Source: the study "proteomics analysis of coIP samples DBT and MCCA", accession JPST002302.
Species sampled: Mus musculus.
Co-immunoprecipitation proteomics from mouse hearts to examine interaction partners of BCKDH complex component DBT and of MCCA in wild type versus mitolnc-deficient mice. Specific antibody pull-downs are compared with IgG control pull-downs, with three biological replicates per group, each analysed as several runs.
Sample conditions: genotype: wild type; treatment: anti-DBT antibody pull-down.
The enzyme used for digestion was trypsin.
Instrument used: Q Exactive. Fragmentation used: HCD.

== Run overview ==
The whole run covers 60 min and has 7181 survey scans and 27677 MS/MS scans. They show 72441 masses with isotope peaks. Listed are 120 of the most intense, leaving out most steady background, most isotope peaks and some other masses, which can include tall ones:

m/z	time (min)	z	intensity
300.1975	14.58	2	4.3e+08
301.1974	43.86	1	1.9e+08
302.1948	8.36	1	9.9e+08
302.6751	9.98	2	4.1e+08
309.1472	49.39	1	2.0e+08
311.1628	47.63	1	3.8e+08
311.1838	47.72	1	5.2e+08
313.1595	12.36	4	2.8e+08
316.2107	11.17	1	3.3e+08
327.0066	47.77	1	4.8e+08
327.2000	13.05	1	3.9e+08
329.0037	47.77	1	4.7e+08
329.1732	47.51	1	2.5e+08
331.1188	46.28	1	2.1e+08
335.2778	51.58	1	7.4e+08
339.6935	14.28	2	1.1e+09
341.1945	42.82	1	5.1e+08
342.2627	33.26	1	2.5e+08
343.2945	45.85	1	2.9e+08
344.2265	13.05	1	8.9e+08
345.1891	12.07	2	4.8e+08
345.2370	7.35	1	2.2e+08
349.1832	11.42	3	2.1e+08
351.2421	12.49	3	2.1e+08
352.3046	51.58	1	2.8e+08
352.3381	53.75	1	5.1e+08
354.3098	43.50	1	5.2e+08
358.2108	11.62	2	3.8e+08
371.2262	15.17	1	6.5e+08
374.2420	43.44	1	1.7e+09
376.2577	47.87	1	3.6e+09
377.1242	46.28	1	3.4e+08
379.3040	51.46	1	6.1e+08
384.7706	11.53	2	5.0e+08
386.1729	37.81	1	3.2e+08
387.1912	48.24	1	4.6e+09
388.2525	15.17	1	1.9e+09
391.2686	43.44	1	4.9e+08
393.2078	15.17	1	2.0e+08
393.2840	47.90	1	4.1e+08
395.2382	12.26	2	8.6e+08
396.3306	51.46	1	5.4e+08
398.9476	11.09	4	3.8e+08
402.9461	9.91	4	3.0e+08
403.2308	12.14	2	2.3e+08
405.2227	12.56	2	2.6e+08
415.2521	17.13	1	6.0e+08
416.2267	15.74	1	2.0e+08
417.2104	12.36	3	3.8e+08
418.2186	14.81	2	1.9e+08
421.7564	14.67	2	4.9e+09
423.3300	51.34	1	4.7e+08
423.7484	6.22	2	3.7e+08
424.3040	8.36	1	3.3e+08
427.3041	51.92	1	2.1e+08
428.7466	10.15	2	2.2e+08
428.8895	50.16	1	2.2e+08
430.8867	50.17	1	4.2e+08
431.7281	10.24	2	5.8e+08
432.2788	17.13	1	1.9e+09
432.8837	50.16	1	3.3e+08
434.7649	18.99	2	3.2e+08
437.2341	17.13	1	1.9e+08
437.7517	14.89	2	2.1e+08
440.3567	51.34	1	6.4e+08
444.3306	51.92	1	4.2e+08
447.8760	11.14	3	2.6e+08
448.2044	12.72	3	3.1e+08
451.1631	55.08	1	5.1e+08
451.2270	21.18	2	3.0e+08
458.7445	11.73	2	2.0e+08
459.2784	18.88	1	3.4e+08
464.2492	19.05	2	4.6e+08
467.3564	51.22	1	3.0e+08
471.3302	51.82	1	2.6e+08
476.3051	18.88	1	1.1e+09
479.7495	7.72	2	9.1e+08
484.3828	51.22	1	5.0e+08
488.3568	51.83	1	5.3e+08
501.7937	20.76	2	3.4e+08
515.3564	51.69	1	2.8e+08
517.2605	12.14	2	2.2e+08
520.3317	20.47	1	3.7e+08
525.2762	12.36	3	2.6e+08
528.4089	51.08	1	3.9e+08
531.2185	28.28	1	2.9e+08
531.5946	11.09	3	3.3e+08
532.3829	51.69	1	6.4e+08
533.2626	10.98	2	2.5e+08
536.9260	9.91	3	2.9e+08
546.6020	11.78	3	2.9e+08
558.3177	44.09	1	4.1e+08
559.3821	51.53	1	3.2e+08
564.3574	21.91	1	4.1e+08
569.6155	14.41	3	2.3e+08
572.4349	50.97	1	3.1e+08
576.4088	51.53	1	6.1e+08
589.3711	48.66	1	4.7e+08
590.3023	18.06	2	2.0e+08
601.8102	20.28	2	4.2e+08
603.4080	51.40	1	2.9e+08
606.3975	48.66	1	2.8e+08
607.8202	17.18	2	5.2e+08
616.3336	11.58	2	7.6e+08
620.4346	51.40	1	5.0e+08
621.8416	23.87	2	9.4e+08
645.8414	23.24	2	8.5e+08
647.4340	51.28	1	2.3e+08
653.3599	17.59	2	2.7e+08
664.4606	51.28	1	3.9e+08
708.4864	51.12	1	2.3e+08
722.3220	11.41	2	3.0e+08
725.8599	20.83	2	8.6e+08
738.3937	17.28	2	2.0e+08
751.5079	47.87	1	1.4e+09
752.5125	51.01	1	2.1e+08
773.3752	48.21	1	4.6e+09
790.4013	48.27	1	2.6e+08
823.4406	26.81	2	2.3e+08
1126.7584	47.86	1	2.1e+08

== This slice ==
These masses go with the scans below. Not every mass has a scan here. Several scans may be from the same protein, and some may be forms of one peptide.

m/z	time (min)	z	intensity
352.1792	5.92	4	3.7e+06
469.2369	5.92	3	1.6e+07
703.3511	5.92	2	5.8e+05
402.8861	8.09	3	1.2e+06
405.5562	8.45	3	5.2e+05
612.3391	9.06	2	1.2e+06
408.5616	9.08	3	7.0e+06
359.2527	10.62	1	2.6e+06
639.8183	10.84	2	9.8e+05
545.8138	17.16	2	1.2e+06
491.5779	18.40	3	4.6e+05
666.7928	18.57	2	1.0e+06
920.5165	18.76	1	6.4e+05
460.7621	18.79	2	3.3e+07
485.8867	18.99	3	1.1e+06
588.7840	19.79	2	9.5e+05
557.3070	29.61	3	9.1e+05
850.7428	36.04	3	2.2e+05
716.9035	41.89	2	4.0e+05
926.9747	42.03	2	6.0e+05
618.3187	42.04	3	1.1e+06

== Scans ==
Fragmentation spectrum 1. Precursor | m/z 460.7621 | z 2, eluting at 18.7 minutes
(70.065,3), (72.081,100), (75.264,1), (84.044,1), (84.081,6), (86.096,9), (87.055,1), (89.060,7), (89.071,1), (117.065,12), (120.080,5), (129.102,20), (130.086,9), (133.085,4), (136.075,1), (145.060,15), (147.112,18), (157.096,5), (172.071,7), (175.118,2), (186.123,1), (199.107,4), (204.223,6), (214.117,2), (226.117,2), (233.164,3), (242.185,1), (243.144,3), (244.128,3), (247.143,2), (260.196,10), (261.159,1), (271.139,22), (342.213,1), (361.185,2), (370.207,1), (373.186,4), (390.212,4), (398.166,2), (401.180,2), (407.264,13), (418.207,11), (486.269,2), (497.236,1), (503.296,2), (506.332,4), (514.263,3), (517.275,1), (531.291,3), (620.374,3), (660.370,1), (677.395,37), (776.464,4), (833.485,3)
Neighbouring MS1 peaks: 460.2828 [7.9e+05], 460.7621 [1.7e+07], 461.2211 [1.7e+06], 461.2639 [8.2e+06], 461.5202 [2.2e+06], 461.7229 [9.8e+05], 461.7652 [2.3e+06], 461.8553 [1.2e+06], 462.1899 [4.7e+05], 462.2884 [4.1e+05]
Annotation:
  147.112 y1 +K
  260.196 y2 +I
  407.264 y3 +F
  506.332 y4 +V
  620.374 y5 +N
  677.395 y6 +G
  776.464 y7 +V
  833.485 y8 +G
  145.060 b2 +SG
  244.128 b3 +V
  514.263 b6 +GNV
  129.102 y1-H2O
  130.086 y1-NH3
  242.185 y2-H2O
  660.370 y6-NH3
  226.117 b3-H2O
  398.166 b5-NH3
  497.236 b6-NH3
  117.065 a2
  486.269 a6
  157.096 int(GV)
  172.071 int(GN)
  186.123 int(NV-CO)
  214.117 int(NV)
  233.164 int(FI-CO)
  247.143 int(VF)
  261.159 int(FI)
  271.139 int(VGN)
  361.185 int(NVF)
  370.207 int(VGNV)
  418.207 int(GNVF)
  72.081 V immonium
  84.081 K-NH3 immonium
  86.096 L/I immonium
  87.055 N immonium
  120.080 F immonium
Top candidate: SGVGNVFIK
Certainty: 99%
From: Polyadenylate-binding protein (Pabpc4, Q6PHQ9)

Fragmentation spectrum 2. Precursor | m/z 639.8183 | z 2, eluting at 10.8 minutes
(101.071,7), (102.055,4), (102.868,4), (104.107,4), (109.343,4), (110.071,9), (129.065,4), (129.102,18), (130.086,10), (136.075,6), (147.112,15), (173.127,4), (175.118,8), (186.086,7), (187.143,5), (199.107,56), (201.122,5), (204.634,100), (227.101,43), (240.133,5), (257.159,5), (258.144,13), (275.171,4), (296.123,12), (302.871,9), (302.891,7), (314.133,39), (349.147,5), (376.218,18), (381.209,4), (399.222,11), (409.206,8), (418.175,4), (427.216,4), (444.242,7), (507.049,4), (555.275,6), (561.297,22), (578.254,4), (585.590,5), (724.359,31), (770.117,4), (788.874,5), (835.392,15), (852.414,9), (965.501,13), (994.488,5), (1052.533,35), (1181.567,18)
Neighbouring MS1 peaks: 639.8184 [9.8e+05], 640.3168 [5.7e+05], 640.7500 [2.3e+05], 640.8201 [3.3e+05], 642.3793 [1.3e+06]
Annotation:
  147.112 y1 +K
  275.171 y2 +Q
  376.218 y3 +T
  561.297 y5 +GQ
  724.359 y6 +Y
  852.414 y7 +Q
  965.501 y8 +L
  1052.533 y9 +S
  1181.567 y10 +E
  227.101 b2 +PE
  314.133 b3 +S
  427.216 b4 +L
  555.275 b5 +Q
  129.102 y1-H2O
  130.086 y1-NH3
  257.159 y2-H2O
  258.144 y2-NH3
  835.392 y7-NH3
  296.123 b3-H2O
  409.206 b4-H2O
  199.107 a2
  399.222 a4
  173.127 int(SL-CO)
  186.086 int(GQ)
  201.122 int(SL)
  349.147 int(QYG)
  101.071 Q immonium
  102.055 E immonium
  136.075 Y immonium
Top candidate: PESLQYGQTQK
Certainty: 99%
From: 2-oxoisovalerate dehydrogenase subunit beta, mitochondrial (Bckdhb, Q6P3A8)

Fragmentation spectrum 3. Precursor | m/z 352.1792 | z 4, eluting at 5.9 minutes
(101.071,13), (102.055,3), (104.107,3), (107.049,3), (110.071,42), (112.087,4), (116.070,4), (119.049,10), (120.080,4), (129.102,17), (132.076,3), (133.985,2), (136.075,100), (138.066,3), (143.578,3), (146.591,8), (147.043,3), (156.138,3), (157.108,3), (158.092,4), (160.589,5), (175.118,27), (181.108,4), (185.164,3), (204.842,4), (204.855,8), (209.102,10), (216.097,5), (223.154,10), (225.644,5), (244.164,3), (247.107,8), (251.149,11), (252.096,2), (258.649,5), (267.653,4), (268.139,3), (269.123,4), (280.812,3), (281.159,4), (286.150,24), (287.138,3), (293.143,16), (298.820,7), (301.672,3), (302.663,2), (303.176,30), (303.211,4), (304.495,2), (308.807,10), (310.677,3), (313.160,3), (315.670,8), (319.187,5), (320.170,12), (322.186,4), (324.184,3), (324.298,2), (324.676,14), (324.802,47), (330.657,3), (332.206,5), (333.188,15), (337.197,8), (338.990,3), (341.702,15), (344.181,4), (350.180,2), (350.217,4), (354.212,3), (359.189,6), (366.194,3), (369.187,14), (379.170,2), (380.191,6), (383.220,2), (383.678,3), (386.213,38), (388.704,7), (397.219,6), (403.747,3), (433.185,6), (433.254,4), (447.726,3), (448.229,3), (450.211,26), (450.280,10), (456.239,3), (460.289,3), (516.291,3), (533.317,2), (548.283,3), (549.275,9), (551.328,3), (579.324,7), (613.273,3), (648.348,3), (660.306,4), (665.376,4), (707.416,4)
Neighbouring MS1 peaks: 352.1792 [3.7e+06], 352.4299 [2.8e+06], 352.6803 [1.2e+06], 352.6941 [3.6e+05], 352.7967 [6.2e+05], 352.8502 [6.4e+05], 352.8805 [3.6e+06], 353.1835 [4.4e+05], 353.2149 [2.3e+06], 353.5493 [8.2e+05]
Annotation:
  175.118 y1 +R
  303.176 y2 +Q
  450.211 y3 +M[Oxidation]
  613.273 y4 +Y
  337.197 b3 +KAH
  450.280 b4 +L
  225.644 b4 2+
  551.328 b5 +T
  665.376 b6 +N
  333.188 b6 2+
  397.219 b7 2+ +Q
  157.108 y1-H2O
  158.092 y1-NH3
  286.150 y2-NH3
  143.578 y2-NH3 2+
  386.213 y3-CH4SO
  433.185 y3-NH3
  549.275 y4-CH4SO
  319.187 b3-H2O
  320.170 b3-NH3
  160.589 b3-NH3 2+
  433.254 b4-NH3
  533.317 b5-H2O
  267.653 b5-NH3 2+
  648.348 b6-NH3
  324.184 b6-H2O 2+
  324.676 b6-NH3 2+
  388.704 b7-NH3 2+
  181.108 int(AH-CO)
  209.102 int(AH)
  216.097 int(TN)
  223.154 int(HL-CO)
  251.149 int(HL)
  322.186 int(AHL)
  101.071 Q immonium
  110.071 H immonium
  112.087 R-NH3 immonium
  136.075 Y immonium
Top candidate: KAHLTNQYM[Oxidation]QR
Certainty: 99%
From: Polyadenylate-binding protein (Pabpc4, Q6PHQ9)

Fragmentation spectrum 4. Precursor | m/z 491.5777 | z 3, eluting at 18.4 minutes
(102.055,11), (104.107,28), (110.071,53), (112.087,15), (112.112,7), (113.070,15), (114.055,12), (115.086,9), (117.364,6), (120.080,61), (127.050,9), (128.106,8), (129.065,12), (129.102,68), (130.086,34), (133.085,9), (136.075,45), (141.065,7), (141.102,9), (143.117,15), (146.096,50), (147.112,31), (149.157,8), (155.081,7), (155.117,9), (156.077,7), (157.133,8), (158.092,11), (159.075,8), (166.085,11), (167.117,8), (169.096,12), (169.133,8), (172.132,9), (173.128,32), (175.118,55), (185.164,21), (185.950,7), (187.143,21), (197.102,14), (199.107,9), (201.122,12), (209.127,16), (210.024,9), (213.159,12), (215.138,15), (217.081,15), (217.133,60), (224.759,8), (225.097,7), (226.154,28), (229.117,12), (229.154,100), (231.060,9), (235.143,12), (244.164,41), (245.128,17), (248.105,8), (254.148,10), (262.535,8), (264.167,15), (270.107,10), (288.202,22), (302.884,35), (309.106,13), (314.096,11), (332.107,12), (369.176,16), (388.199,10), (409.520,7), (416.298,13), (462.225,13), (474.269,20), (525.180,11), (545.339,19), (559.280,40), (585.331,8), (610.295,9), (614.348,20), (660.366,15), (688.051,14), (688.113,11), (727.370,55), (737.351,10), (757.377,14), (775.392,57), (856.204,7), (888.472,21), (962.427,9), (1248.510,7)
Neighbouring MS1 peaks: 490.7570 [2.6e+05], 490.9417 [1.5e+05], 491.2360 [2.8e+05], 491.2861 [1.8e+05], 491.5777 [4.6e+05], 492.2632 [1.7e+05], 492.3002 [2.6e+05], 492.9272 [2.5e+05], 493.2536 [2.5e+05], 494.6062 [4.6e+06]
Annotation:
  175.118 y1 +R
  288.202 y2 +L
  416.298 y3 +K
  545.339 y4 +E
  660.366 y5 +D
  775.392 y6 +D
  388.199 y6 2+
  888.472 y7 +I
  610.295 y10 2+ +DDT
  141.065 b1 +[Delta:H(2)C(2)]-N
  254.148 b2 +L
  369.176 b3 +D
  158.092 y1-NH3
  264.167 y4-H2O 2+
  757.377 y6-H2O
  113.070 a1
  226.154 a2
  102.055 E immonium
  112.087 R-NH3 immonium
Top candidate: [Delta:H(2)C(2)]-NLDDTIDDEKLR
Certainty: 90%
From: Polyadenylate-binding protein (Pabpc4, Q6PHQ9)

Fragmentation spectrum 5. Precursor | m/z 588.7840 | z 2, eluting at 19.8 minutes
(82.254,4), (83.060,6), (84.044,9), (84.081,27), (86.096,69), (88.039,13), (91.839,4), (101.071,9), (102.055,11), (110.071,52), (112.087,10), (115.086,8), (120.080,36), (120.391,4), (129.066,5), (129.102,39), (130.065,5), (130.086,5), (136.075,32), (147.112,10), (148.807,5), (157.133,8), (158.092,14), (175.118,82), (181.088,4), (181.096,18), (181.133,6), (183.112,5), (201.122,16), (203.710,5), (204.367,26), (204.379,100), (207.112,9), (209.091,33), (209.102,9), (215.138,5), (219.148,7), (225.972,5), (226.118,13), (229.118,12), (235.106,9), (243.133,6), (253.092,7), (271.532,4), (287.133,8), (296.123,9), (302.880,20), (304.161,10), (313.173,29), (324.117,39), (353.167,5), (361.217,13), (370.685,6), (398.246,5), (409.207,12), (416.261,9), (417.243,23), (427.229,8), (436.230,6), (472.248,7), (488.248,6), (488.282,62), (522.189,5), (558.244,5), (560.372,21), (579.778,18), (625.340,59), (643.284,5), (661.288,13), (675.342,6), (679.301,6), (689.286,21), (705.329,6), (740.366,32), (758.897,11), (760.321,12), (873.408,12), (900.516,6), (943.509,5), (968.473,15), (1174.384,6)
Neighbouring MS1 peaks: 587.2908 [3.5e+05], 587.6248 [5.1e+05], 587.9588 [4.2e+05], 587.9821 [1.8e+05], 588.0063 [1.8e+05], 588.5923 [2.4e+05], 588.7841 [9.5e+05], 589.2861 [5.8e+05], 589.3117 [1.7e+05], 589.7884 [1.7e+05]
Annotation:
  175.118 y1 +R
  304.161 y2 +E
  417.243 y3 +L
  488.282 y4 +A
  625.340 y5 +H
  313.173 y5 2+
  740.366 y6 +D
  370.685 y6 2+
  427.229 y7 2+ +L
  968.473 y8 +D
  209.091 b2 +[Gln->pyro-Glu]-QP
  324.117 b3 +D
  689.286 b6 +LDH
  760.321 b7 +A
  873.408 b8 +L
  158.092 y1-NH3
  287.133 y2-NH3
  84.044 a1
  181.096 a2
  296.123 a3
  661.288 a6
  579.778 prec-H2O 2+
  201.122 int(DL-CO)
  209.102 int(HA)
  215.138 int(LE-CO)
  229.118 int(DL)
  243.133 int(LE)
  253.092 int(DH)
  86.096 L/I immonium
  88.039 D immonium
  101.071 Q immonium
  102.055 E immonium
  110.071 H immonium
  112.087 R-NH3 immonium
Top candidate: [Gln->pyro-Glu]-QPDLDHALER
Certainty: 99%
From: Ribosome-releasing factor 2, mitochondrial (Gfm2, Q8R2Q4)

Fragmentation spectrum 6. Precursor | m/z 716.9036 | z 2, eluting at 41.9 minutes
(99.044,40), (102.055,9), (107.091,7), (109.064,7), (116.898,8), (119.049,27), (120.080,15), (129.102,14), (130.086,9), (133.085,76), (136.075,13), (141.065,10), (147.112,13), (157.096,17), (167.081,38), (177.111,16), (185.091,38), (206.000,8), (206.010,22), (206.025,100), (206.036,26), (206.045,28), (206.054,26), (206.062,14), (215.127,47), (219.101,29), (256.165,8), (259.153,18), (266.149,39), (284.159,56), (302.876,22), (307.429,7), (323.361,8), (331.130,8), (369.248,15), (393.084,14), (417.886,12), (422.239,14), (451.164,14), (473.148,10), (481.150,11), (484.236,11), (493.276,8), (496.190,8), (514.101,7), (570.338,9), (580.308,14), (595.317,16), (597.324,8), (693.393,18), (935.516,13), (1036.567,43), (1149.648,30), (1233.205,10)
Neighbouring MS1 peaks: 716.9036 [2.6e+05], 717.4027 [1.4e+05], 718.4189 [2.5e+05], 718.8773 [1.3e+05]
Annotation:
  147.112 y1 +K
  422.239 y3 +FQ
  493.276 y4 +A
  580.308 y5 +S
  693.393 y6 +L
  935.516 y8 +EI
  1036.567 y9 +T
  1149.648 y10 +I
  185.091 b2 +PS
  284.159 b3 +V
  129.102 y1-H2O
  130.086 y1-NH3
  167.081 b2-H2O
  266.149 b3-H2O
  157.096 a2
  256.165 a3
  102.055 E immonium
  120.080 F immonium
Top candidate: PSVITEILSAFQK
Certainty: 99%
From: Acetyl-coenzyme A synthetase 2-like, mitochondrial (Acss1, Q99NB1)

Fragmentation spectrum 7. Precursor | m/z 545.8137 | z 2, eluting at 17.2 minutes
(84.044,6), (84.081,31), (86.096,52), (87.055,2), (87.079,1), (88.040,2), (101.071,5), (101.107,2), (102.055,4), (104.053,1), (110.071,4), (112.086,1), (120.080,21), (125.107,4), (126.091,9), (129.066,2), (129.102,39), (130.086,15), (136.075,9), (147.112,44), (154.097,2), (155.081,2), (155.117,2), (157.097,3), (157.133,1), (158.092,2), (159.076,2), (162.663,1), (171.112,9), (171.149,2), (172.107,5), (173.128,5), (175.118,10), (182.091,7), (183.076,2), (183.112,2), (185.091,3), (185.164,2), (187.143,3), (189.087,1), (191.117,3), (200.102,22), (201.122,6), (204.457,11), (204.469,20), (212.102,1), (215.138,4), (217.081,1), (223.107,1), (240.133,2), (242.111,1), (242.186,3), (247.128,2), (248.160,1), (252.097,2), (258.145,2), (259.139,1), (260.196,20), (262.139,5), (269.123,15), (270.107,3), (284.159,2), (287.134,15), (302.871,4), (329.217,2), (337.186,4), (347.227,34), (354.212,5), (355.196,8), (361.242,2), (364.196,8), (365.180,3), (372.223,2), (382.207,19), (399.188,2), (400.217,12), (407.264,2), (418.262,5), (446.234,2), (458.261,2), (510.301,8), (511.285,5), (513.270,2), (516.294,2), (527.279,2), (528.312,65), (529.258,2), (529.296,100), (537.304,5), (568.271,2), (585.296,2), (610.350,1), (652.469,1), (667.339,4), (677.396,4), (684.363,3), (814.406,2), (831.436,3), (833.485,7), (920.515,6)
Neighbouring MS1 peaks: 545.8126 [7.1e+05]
Against scan 1, the neutral mass is about 170.10 Da heavier. Shared peaks include that scan's y1, y2, y3, y6 and y8. Moved by the same mass: that scan's b6 to 684.363 (b7 here).
Annotation:
  147.112 y1 +K
  260.196 y2 +I
  407.264 y3 +F
  677.396 y6 +GNV
  833.485 y8 +GV
  920.515 y9 +S
  171.112 b1 +[Acetyl]-K
  258.145 b2 +S
  585.296 b6
  684.363 b7 +V
  831.436 b8 +F
  129.102 y1-H2O
  130.086 y1-NH3
  242.186 y2-H2O
  240.133 b2-H2O
  568.271 b6-NH3
  667.339 b7-NH3
  814.406 b8-NH3
  537.304 prec-NH3 2+
  84.081 K-NH3 immonium
  86.096 L/I immonium
  87.055 N immonium
  101.107 K immonium
  120.080 F immonium
Top candidate: [Acetyl]-KSGVGNVFIK
Certainty: 90%
From: Polyadenylate-binding protein (Pabpc4, Q6PHQ9)

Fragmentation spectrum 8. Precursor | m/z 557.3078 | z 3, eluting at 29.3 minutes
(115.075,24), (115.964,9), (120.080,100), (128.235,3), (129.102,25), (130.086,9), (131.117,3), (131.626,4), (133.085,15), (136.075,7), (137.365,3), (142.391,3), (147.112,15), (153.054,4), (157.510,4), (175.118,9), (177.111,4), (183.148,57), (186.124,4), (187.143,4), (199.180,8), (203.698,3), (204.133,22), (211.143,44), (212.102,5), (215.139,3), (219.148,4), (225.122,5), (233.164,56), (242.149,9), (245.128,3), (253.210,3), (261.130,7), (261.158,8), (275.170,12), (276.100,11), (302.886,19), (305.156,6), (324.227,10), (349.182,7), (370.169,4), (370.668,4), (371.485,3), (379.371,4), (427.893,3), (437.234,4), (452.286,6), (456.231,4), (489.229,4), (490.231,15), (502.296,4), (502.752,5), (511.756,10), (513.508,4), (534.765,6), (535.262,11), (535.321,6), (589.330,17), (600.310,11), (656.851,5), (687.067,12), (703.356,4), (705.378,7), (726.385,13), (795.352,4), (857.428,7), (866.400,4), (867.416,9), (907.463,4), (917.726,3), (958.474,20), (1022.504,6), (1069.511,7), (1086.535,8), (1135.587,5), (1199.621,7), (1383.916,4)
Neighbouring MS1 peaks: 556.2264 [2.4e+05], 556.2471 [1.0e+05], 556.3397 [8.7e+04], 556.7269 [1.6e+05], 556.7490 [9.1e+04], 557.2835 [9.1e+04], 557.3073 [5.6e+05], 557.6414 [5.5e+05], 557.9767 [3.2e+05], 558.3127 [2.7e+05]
Annotation:
  147.112 y1 +K
  204.133 y2 +G
  275.170 y3 +A
  502.296 y5 +NL
  589.330 y6 +S
  726.385 y7 +H
  857.428 y8 +M
  958.474 y9 +T
  1086.535 y10 +Q
  1199.621 y11 +I
  600.310 y11 2+
  656.851 y12 2+ +L
  705.378 y13 2+ +P
  261.158 b2 +LF
  129.102 y1-H2O
  130.086 y1-NH3
  186.124 y2-H2O
  1069.511 y10-NH3
  534.765 y10-H2O 2+
  535.262 y10-NH3 2+
  233.164 a2
  183.148 int(PL-CO)
  211.143 int(PL)
  242.149 int(IQ)
  245.128 int(FP)
  324.227 int(PLI)
  452.286 int(PLIQ)
  120.080 F immonium
Top candidate: LFPLIQTMHSNLAGK
Certainty: 99%
From: Polyadenylate-binding protein (Pabpc4, Q6PHQ9)

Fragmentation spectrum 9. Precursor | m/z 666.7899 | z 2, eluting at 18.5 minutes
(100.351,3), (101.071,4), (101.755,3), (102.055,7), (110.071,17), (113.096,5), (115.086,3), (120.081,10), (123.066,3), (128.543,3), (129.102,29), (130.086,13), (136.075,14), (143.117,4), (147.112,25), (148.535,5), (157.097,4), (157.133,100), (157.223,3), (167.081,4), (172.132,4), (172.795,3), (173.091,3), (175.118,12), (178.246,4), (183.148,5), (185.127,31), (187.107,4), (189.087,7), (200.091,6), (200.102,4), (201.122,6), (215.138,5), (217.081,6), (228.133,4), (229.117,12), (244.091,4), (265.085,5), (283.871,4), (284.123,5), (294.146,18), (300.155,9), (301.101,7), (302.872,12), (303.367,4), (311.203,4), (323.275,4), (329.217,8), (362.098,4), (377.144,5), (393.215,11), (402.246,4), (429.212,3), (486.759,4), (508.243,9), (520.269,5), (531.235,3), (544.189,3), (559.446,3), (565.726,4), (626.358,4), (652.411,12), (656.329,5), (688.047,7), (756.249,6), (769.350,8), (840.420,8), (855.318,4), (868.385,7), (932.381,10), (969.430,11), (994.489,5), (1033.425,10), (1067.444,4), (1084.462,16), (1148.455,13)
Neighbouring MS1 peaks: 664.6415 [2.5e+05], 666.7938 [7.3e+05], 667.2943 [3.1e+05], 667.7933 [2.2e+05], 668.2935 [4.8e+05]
Annotation:
  147.112 y1 +K
  294.146 y2 +M[Oxidation]
  393.215 y3 +V
  508.243 y4 +D
  769.350 y6 +NF
  932.381 y7 +M[Dioxidation]
  1033.425 y8 +T
  1148.455 y9 +D
  185.127 b2 +AL
  300.155 b3 +D
  129.102 y1-H2O
  130.086 y1-NH3
  329.217 y3-CH4SO
  868.385 y7-CH4SO
  969.430 y8-CH4SO
  1084.462 y9-CH4SO
  565.726 y9-H2O 2+
  157.133 a2
  189.087 int(DT-CO)
  201.122 int(LD-CO)
  217.081 int(DT)
  229.117 int(LD)
  265.085 int(TM[Dioxidation])
  377.144 int(NFD)
  120.081 F immonium
Top candidate: ALDTM[Dioxidation]NFDVM[Oxidation]K
Certainty: 90%
From: Polyadenylate-binding protein (Pabpc4, Q6PHQ9)

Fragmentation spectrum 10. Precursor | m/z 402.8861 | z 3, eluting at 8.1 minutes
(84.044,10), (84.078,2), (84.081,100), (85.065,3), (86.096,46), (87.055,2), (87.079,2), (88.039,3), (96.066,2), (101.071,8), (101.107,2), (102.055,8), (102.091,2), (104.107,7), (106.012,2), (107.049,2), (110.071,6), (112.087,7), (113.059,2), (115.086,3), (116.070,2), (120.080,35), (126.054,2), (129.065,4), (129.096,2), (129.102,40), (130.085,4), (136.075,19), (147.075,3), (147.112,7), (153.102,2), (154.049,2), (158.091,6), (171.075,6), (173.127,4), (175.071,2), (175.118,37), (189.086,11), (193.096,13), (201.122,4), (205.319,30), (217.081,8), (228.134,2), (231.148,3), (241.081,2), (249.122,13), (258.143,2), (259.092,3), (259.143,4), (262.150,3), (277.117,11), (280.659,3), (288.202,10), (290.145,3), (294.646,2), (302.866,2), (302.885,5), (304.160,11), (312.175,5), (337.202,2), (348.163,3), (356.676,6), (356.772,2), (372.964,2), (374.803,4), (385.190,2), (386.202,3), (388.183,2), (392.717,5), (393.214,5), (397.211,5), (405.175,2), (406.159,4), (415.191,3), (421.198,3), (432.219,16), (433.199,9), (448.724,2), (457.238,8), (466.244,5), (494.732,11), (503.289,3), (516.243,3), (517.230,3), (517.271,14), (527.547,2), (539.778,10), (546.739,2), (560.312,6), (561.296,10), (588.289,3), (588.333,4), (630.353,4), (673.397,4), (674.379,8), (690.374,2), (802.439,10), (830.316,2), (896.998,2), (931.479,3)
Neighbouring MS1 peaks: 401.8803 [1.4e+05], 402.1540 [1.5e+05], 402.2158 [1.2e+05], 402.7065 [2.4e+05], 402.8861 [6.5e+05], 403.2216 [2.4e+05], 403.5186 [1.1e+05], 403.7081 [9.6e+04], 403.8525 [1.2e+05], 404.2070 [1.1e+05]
Annotation:
  175.118 y1 +R
  304.160 y2 +E
  432.219 y3 +Q
  560.312 y4 +K
  280.659 y4 2+
  673.397 y5 +L
  337.202 y5 2+
  802.439 y6 +Q[Deamidated]
  931.479 y7 +E
  466.244 y7 2+
  539.778 y8 2+ +F
  158.091 y1-NH3
  415.191 y3-NH3
  392.717 y6-H2O 2+
  393.214 y6-NH3 2+
  457.238 y7-H2O 2+
  259.143 b2-NH3
  388.183 b3-NH3
  516.243 b4-H2O
  517.230 b4-NH3
  101.107 a1
  397.211 prec-NH3 3+
  386.202 int(KQE)
  406.159 int(FEQ[Deamidated])
  84.044 E-H2O immonium
  84.081 K-NH3 immonium
  86.096 L/I immonium
  101.071 Q immonium
  102.055 E immonium
  112.087 R-NH3 immonium
  120.080 F immonium
Top candidate: KFEQ[Deamidated]LKQER
Certainty: 99%
From: Polyadenylate-binding protein (Pabpc4, Q6PHQ9)

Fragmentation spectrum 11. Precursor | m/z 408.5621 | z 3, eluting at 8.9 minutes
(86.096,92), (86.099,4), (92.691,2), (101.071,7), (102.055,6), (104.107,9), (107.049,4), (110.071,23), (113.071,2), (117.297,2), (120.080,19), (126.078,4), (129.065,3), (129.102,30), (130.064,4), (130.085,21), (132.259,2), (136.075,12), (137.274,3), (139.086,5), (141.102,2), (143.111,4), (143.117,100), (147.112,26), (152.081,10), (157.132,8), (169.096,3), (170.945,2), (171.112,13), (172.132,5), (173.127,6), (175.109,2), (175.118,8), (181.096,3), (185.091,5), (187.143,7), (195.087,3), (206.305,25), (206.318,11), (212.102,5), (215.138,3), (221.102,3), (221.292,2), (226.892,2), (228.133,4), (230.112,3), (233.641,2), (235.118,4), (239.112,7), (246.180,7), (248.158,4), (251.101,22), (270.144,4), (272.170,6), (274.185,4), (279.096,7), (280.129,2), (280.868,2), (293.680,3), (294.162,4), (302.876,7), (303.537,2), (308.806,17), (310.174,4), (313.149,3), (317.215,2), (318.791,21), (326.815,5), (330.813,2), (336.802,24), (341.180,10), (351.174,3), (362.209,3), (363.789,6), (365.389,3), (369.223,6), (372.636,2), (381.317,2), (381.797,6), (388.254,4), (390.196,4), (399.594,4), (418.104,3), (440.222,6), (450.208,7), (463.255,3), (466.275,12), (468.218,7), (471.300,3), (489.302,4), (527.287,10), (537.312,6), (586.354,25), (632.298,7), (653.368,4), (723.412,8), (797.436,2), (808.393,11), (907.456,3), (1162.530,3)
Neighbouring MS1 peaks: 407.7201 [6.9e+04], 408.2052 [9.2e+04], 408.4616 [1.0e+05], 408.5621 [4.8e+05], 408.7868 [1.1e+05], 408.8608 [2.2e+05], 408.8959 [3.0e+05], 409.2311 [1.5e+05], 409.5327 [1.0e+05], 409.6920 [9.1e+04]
Annotation:
  147.112 y1 +K
  246.180 y2 +V
  317.215 y3 +A
  388.254 y4 +A
  489.302 y5 +T
  586.354 y6 +P
  293.680 y6 2+
  723.412 y7 +H
  362.209 y7 2+
  463.255 y9 2+ +TT
  527.287 y11 2+ +GA
  171.112 b2 +GL
  228.133 b3 +G
  907.456 b10
  129.102 y1-H2O
  130.085 y1-NH3
  143.117 a2
  101.071 int(GA-CO)
  129.065 int(GA)
  212.102 int(GAT-H2O)
  221.102 int(TH-H2O)
  230.112 int(GAT)
  235.118 int(HP)
  239.112 int(TH)
  270.144 int(PTA)
  341.180 int(PTAA)
  86.096 L/I immonium
  110.071 H immonium
Top candidate: GLGATTHPTAAVK
Certainty: 99%
From: Hexokinase-2 (Hk2, O08528)

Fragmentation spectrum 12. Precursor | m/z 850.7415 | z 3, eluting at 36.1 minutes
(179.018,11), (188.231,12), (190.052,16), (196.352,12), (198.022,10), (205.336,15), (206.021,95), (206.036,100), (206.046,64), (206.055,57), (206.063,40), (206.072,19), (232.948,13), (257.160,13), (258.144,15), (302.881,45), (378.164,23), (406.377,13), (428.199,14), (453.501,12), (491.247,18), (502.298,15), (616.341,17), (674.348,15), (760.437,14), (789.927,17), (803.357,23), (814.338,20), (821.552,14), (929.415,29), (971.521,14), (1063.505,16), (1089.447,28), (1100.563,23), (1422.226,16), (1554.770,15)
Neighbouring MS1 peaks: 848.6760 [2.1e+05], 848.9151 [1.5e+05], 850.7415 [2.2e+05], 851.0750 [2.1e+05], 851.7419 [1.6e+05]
Annotation:
  502.298 y4
  616.341 y5 +N
  971.521 y8 +LNQ
  1100.563 y9 +E
  190.052 b1 +[Acetyl]-M[Oxidation]
  929.415 b8
  1089.447 b9 +C[Carbamidomethyl]
  257.160 y2-H2O
  258.144 y2-NH3
Top candidate: [Acetyl]-M[Oxidation]IASHM[Oxidation]IAC[Carbamidomethyl]LFTELNQNQVQK
Certainty: 90%
From: Hexokinase-2 (Hk2, O08528)

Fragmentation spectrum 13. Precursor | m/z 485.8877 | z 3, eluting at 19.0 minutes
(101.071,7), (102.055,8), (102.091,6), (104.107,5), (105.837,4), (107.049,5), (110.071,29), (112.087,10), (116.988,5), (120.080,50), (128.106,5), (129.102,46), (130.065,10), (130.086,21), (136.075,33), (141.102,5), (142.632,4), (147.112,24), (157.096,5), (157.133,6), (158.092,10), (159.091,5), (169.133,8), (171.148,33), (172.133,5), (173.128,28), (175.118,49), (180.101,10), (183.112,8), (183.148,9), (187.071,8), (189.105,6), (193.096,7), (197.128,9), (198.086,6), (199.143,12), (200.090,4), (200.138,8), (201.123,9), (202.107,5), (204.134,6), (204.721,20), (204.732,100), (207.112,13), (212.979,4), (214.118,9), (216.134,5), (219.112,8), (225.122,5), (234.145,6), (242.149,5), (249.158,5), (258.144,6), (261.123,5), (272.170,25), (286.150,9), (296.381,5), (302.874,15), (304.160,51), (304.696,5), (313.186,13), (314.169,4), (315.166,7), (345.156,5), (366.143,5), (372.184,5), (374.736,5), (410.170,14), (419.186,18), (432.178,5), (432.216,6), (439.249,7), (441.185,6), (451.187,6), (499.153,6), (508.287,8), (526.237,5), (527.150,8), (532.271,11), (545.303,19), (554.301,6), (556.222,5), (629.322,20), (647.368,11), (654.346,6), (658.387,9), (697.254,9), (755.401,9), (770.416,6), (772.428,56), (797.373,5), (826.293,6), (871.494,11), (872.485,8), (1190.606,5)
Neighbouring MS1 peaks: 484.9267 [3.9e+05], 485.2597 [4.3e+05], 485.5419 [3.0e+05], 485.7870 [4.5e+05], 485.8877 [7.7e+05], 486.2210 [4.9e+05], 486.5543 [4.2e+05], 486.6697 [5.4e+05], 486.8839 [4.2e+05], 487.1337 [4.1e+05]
Annotation: -
Top candidate: none found

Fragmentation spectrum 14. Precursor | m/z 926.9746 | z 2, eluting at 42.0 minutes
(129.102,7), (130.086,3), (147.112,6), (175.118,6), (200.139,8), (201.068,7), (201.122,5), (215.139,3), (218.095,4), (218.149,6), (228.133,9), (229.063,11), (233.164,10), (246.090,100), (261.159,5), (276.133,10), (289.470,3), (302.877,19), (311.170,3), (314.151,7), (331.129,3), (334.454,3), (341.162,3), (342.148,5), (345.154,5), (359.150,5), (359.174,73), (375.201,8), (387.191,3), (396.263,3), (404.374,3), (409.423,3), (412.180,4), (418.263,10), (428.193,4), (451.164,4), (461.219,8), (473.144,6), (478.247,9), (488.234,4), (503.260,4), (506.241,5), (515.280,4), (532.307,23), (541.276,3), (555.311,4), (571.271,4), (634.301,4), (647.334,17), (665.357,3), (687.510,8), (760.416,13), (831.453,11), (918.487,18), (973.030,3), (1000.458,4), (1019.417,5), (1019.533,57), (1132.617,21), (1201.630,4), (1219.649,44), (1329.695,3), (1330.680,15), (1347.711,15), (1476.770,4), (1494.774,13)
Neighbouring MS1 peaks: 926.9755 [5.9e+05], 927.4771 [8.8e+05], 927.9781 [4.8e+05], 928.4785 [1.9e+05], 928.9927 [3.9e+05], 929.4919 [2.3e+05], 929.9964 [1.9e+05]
Annotation:
  147.112 y1 +K
  218.149 y2 +A
  418.263 y4 +SL
  532.307 y5 +N
  647.334 y6 +D
  760.416 y7 +L
  831.453 y8 +A
  918.487 y9 +S
  1019.533 y10 +T
  1132.617 y11 +I
  1219.649 y12 +S
  1347.711 y13 +Q
  1494.774 y14 +F
  246.090 b2 +MN
  359.174 b3 +L
  506.241 b4 +F
  634.301 b5 +Q
  129.102 y1-H2O
  130.086 y1-NH3
  200.139 y2-H2O
  201.122 y2-NH3
  515.280 y5-NH3
  1201.630 y12-H2O
  1329.695 y13-H2O
  1330.680 y13-NH3
  665.357 y13-H2O 2+
  1476.770 y14-H2O
  229.063 b2-NH3
  341.162 b3-H2O
  342.148 b3-NH3
  488.234 b4-H2O
  218.095 a2
  478.247 a4
  215.139 int(IT)
  228.133 int(NL)
  233.164 int(LF-CO)
  261.159 int(LF)
  276.133 int(FQ)
  375.201 int(NLF)
  503.260 int(NLFQ)
Top candidate: MNLFQSITSALDNSLAK
Certainty: 99%
From: 2-oxoisovalerate dehydrogenase subunit beta, mitochondrial (Bckdhb, Q6P3A8)

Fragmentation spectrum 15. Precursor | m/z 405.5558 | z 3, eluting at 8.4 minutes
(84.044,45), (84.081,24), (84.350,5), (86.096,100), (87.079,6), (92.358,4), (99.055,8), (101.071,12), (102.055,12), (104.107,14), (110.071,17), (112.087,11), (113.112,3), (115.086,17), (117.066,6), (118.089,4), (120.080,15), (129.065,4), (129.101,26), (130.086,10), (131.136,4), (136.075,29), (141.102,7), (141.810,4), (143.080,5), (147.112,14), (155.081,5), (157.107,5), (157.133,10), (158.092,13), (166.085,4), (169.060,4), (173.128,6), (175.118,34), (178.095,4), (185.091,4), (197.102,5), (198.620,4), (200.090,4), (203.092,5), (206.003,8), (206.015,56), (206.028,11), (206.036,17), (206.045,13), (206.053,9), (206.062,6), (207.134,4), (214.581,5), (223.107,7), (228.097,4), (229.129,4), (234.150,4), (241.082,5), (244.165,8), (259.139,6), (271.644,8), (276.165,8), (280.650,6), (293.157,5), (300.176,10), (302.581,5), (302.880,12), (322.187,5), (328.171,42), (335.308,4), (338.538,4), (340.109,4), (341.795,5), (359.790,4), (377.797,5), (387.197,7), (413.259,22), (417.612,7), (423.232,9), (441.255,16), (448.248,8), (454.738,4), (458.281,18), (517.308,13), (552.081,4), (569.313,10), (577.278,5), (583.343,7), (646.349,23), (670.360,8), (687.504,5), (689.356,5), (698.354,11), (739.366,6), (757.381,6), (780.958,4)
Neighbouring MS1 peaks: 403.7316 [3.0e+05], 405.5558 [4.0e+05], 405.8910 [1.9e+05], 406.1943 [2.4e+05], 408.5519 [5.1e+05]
Annotation:
  175.118 y1 +R
  276.165 y2 +T
  517.308 y4 +IQ
  646.349 y5 +E
  328.171 b3 +RGN
  441.255 b4 +I
  569.313 b5 +Q
  698.354 b6 +E
  157.107 y1-H2O
  158.092 y1-NH3
  259.139 y2-NH3
  387.197 y3-NH3
  757.381 y6-NH3
  197.102 b2-NH3
  99.055 b2-NH3 2+
  300.176 a3
  413.259 a4
  670.360 a6
  84.044 E-H2O immonium
  86.096 L/I immonium
  101.071 Q immonium
  102.055 E immonium
  112.087 R-NH3 immonium
Top candidate: RGNIQEIQTR
Certainty: 99%
From: Ribosome-releasing factor 2, mitochondrial (Gfm2, Q8R2Q4)

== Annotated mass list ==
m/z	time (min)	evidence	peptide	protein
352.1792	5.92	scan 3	KAHLTNQYM[Oxidation]QR	Pabpc4
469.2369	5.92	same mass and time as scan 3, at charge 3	KAHLTNQYM[Oxidation]QR	Pabpc4
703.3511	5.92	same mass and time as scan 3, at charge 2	KAHLTNQYM[Oxidation]QR	Pabpc4
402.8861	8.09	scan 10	KFEQ[Deamidated]LKQER	Pabpc4
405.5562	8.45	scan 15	RGNIQEIQTR	Gfm2
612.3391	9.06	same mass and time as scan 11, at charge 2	GLGATTHPTAAVK	Hk2
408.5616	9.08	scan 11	GLGATTHPTAAVK	Hk2
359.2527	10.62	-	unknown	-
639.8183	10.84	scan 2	PESLQYGQTQK	Bckdhb
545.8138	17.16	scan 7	[Acetyl]-KSGVGNVFIK	Pabpc4
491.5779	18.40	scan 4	[Delta:H(2)C(2)]-NLDDTIDDEKLR	Pabpc4
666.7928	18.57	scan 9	ALDTM[Dioxidation]NFDVM[Oxidation]K	Pabpc4
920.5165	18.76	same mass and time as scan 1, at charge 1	SGVGNVFIK	Pabpc4
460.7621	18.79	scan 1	SGVGNVFIK	Pabpc4
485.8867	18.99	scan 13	unknown	-
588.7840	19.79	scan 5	[Gln->pyro-Glu]-QPDLDHALER	Gfm2
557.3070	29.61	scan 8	LFPLIQTMHSNLAGK	Pabpc4
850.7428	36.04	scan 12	[Acetyl]-M[Oxidation]IASHM[Oxidation]IAC[Carbamidomethyl]LFTELNQNQVQK	Hk2
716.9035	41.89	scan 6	PSVITEILSAFQK	Acss1
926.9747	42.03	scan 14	MNLFQSITSALDNSLAK	Bckdhb
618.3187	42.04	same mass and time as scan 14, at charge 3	MNLFQSITSALDNSLAK	Bckdhb

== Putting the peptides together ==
- Scans 1, 3, 4, 7, 8, 9 and 10: 7 peptides of Polyadenylate-binding protein (Pabpc4, Q6PHQ9). These scans cover residues 68-78, 95-104, 279-287, 300-311, 375-385 and 591-605 of its 660 residues.
- Scans 2 and 14: 2 peptides of 2-oxoisovalerate dehydrogenase subunit beta, mitochondrial (Bckdhb, Q6P3A8). These scans cover residues 58-85 of its 390 residues.
- Scans 5 and 15: 2 peptides of Ribosome-releasing factor 2, mitochondrial (Gfm2, Q8R2Q4). These scans cover residues 501-510 and 709-718 of its 779 residues.
- Scans 11 and 12: 2 peptides of Hexokinase-2 (Hk2, O08528). These scans cover residues 1-21 and 50-62 of its 917 residues.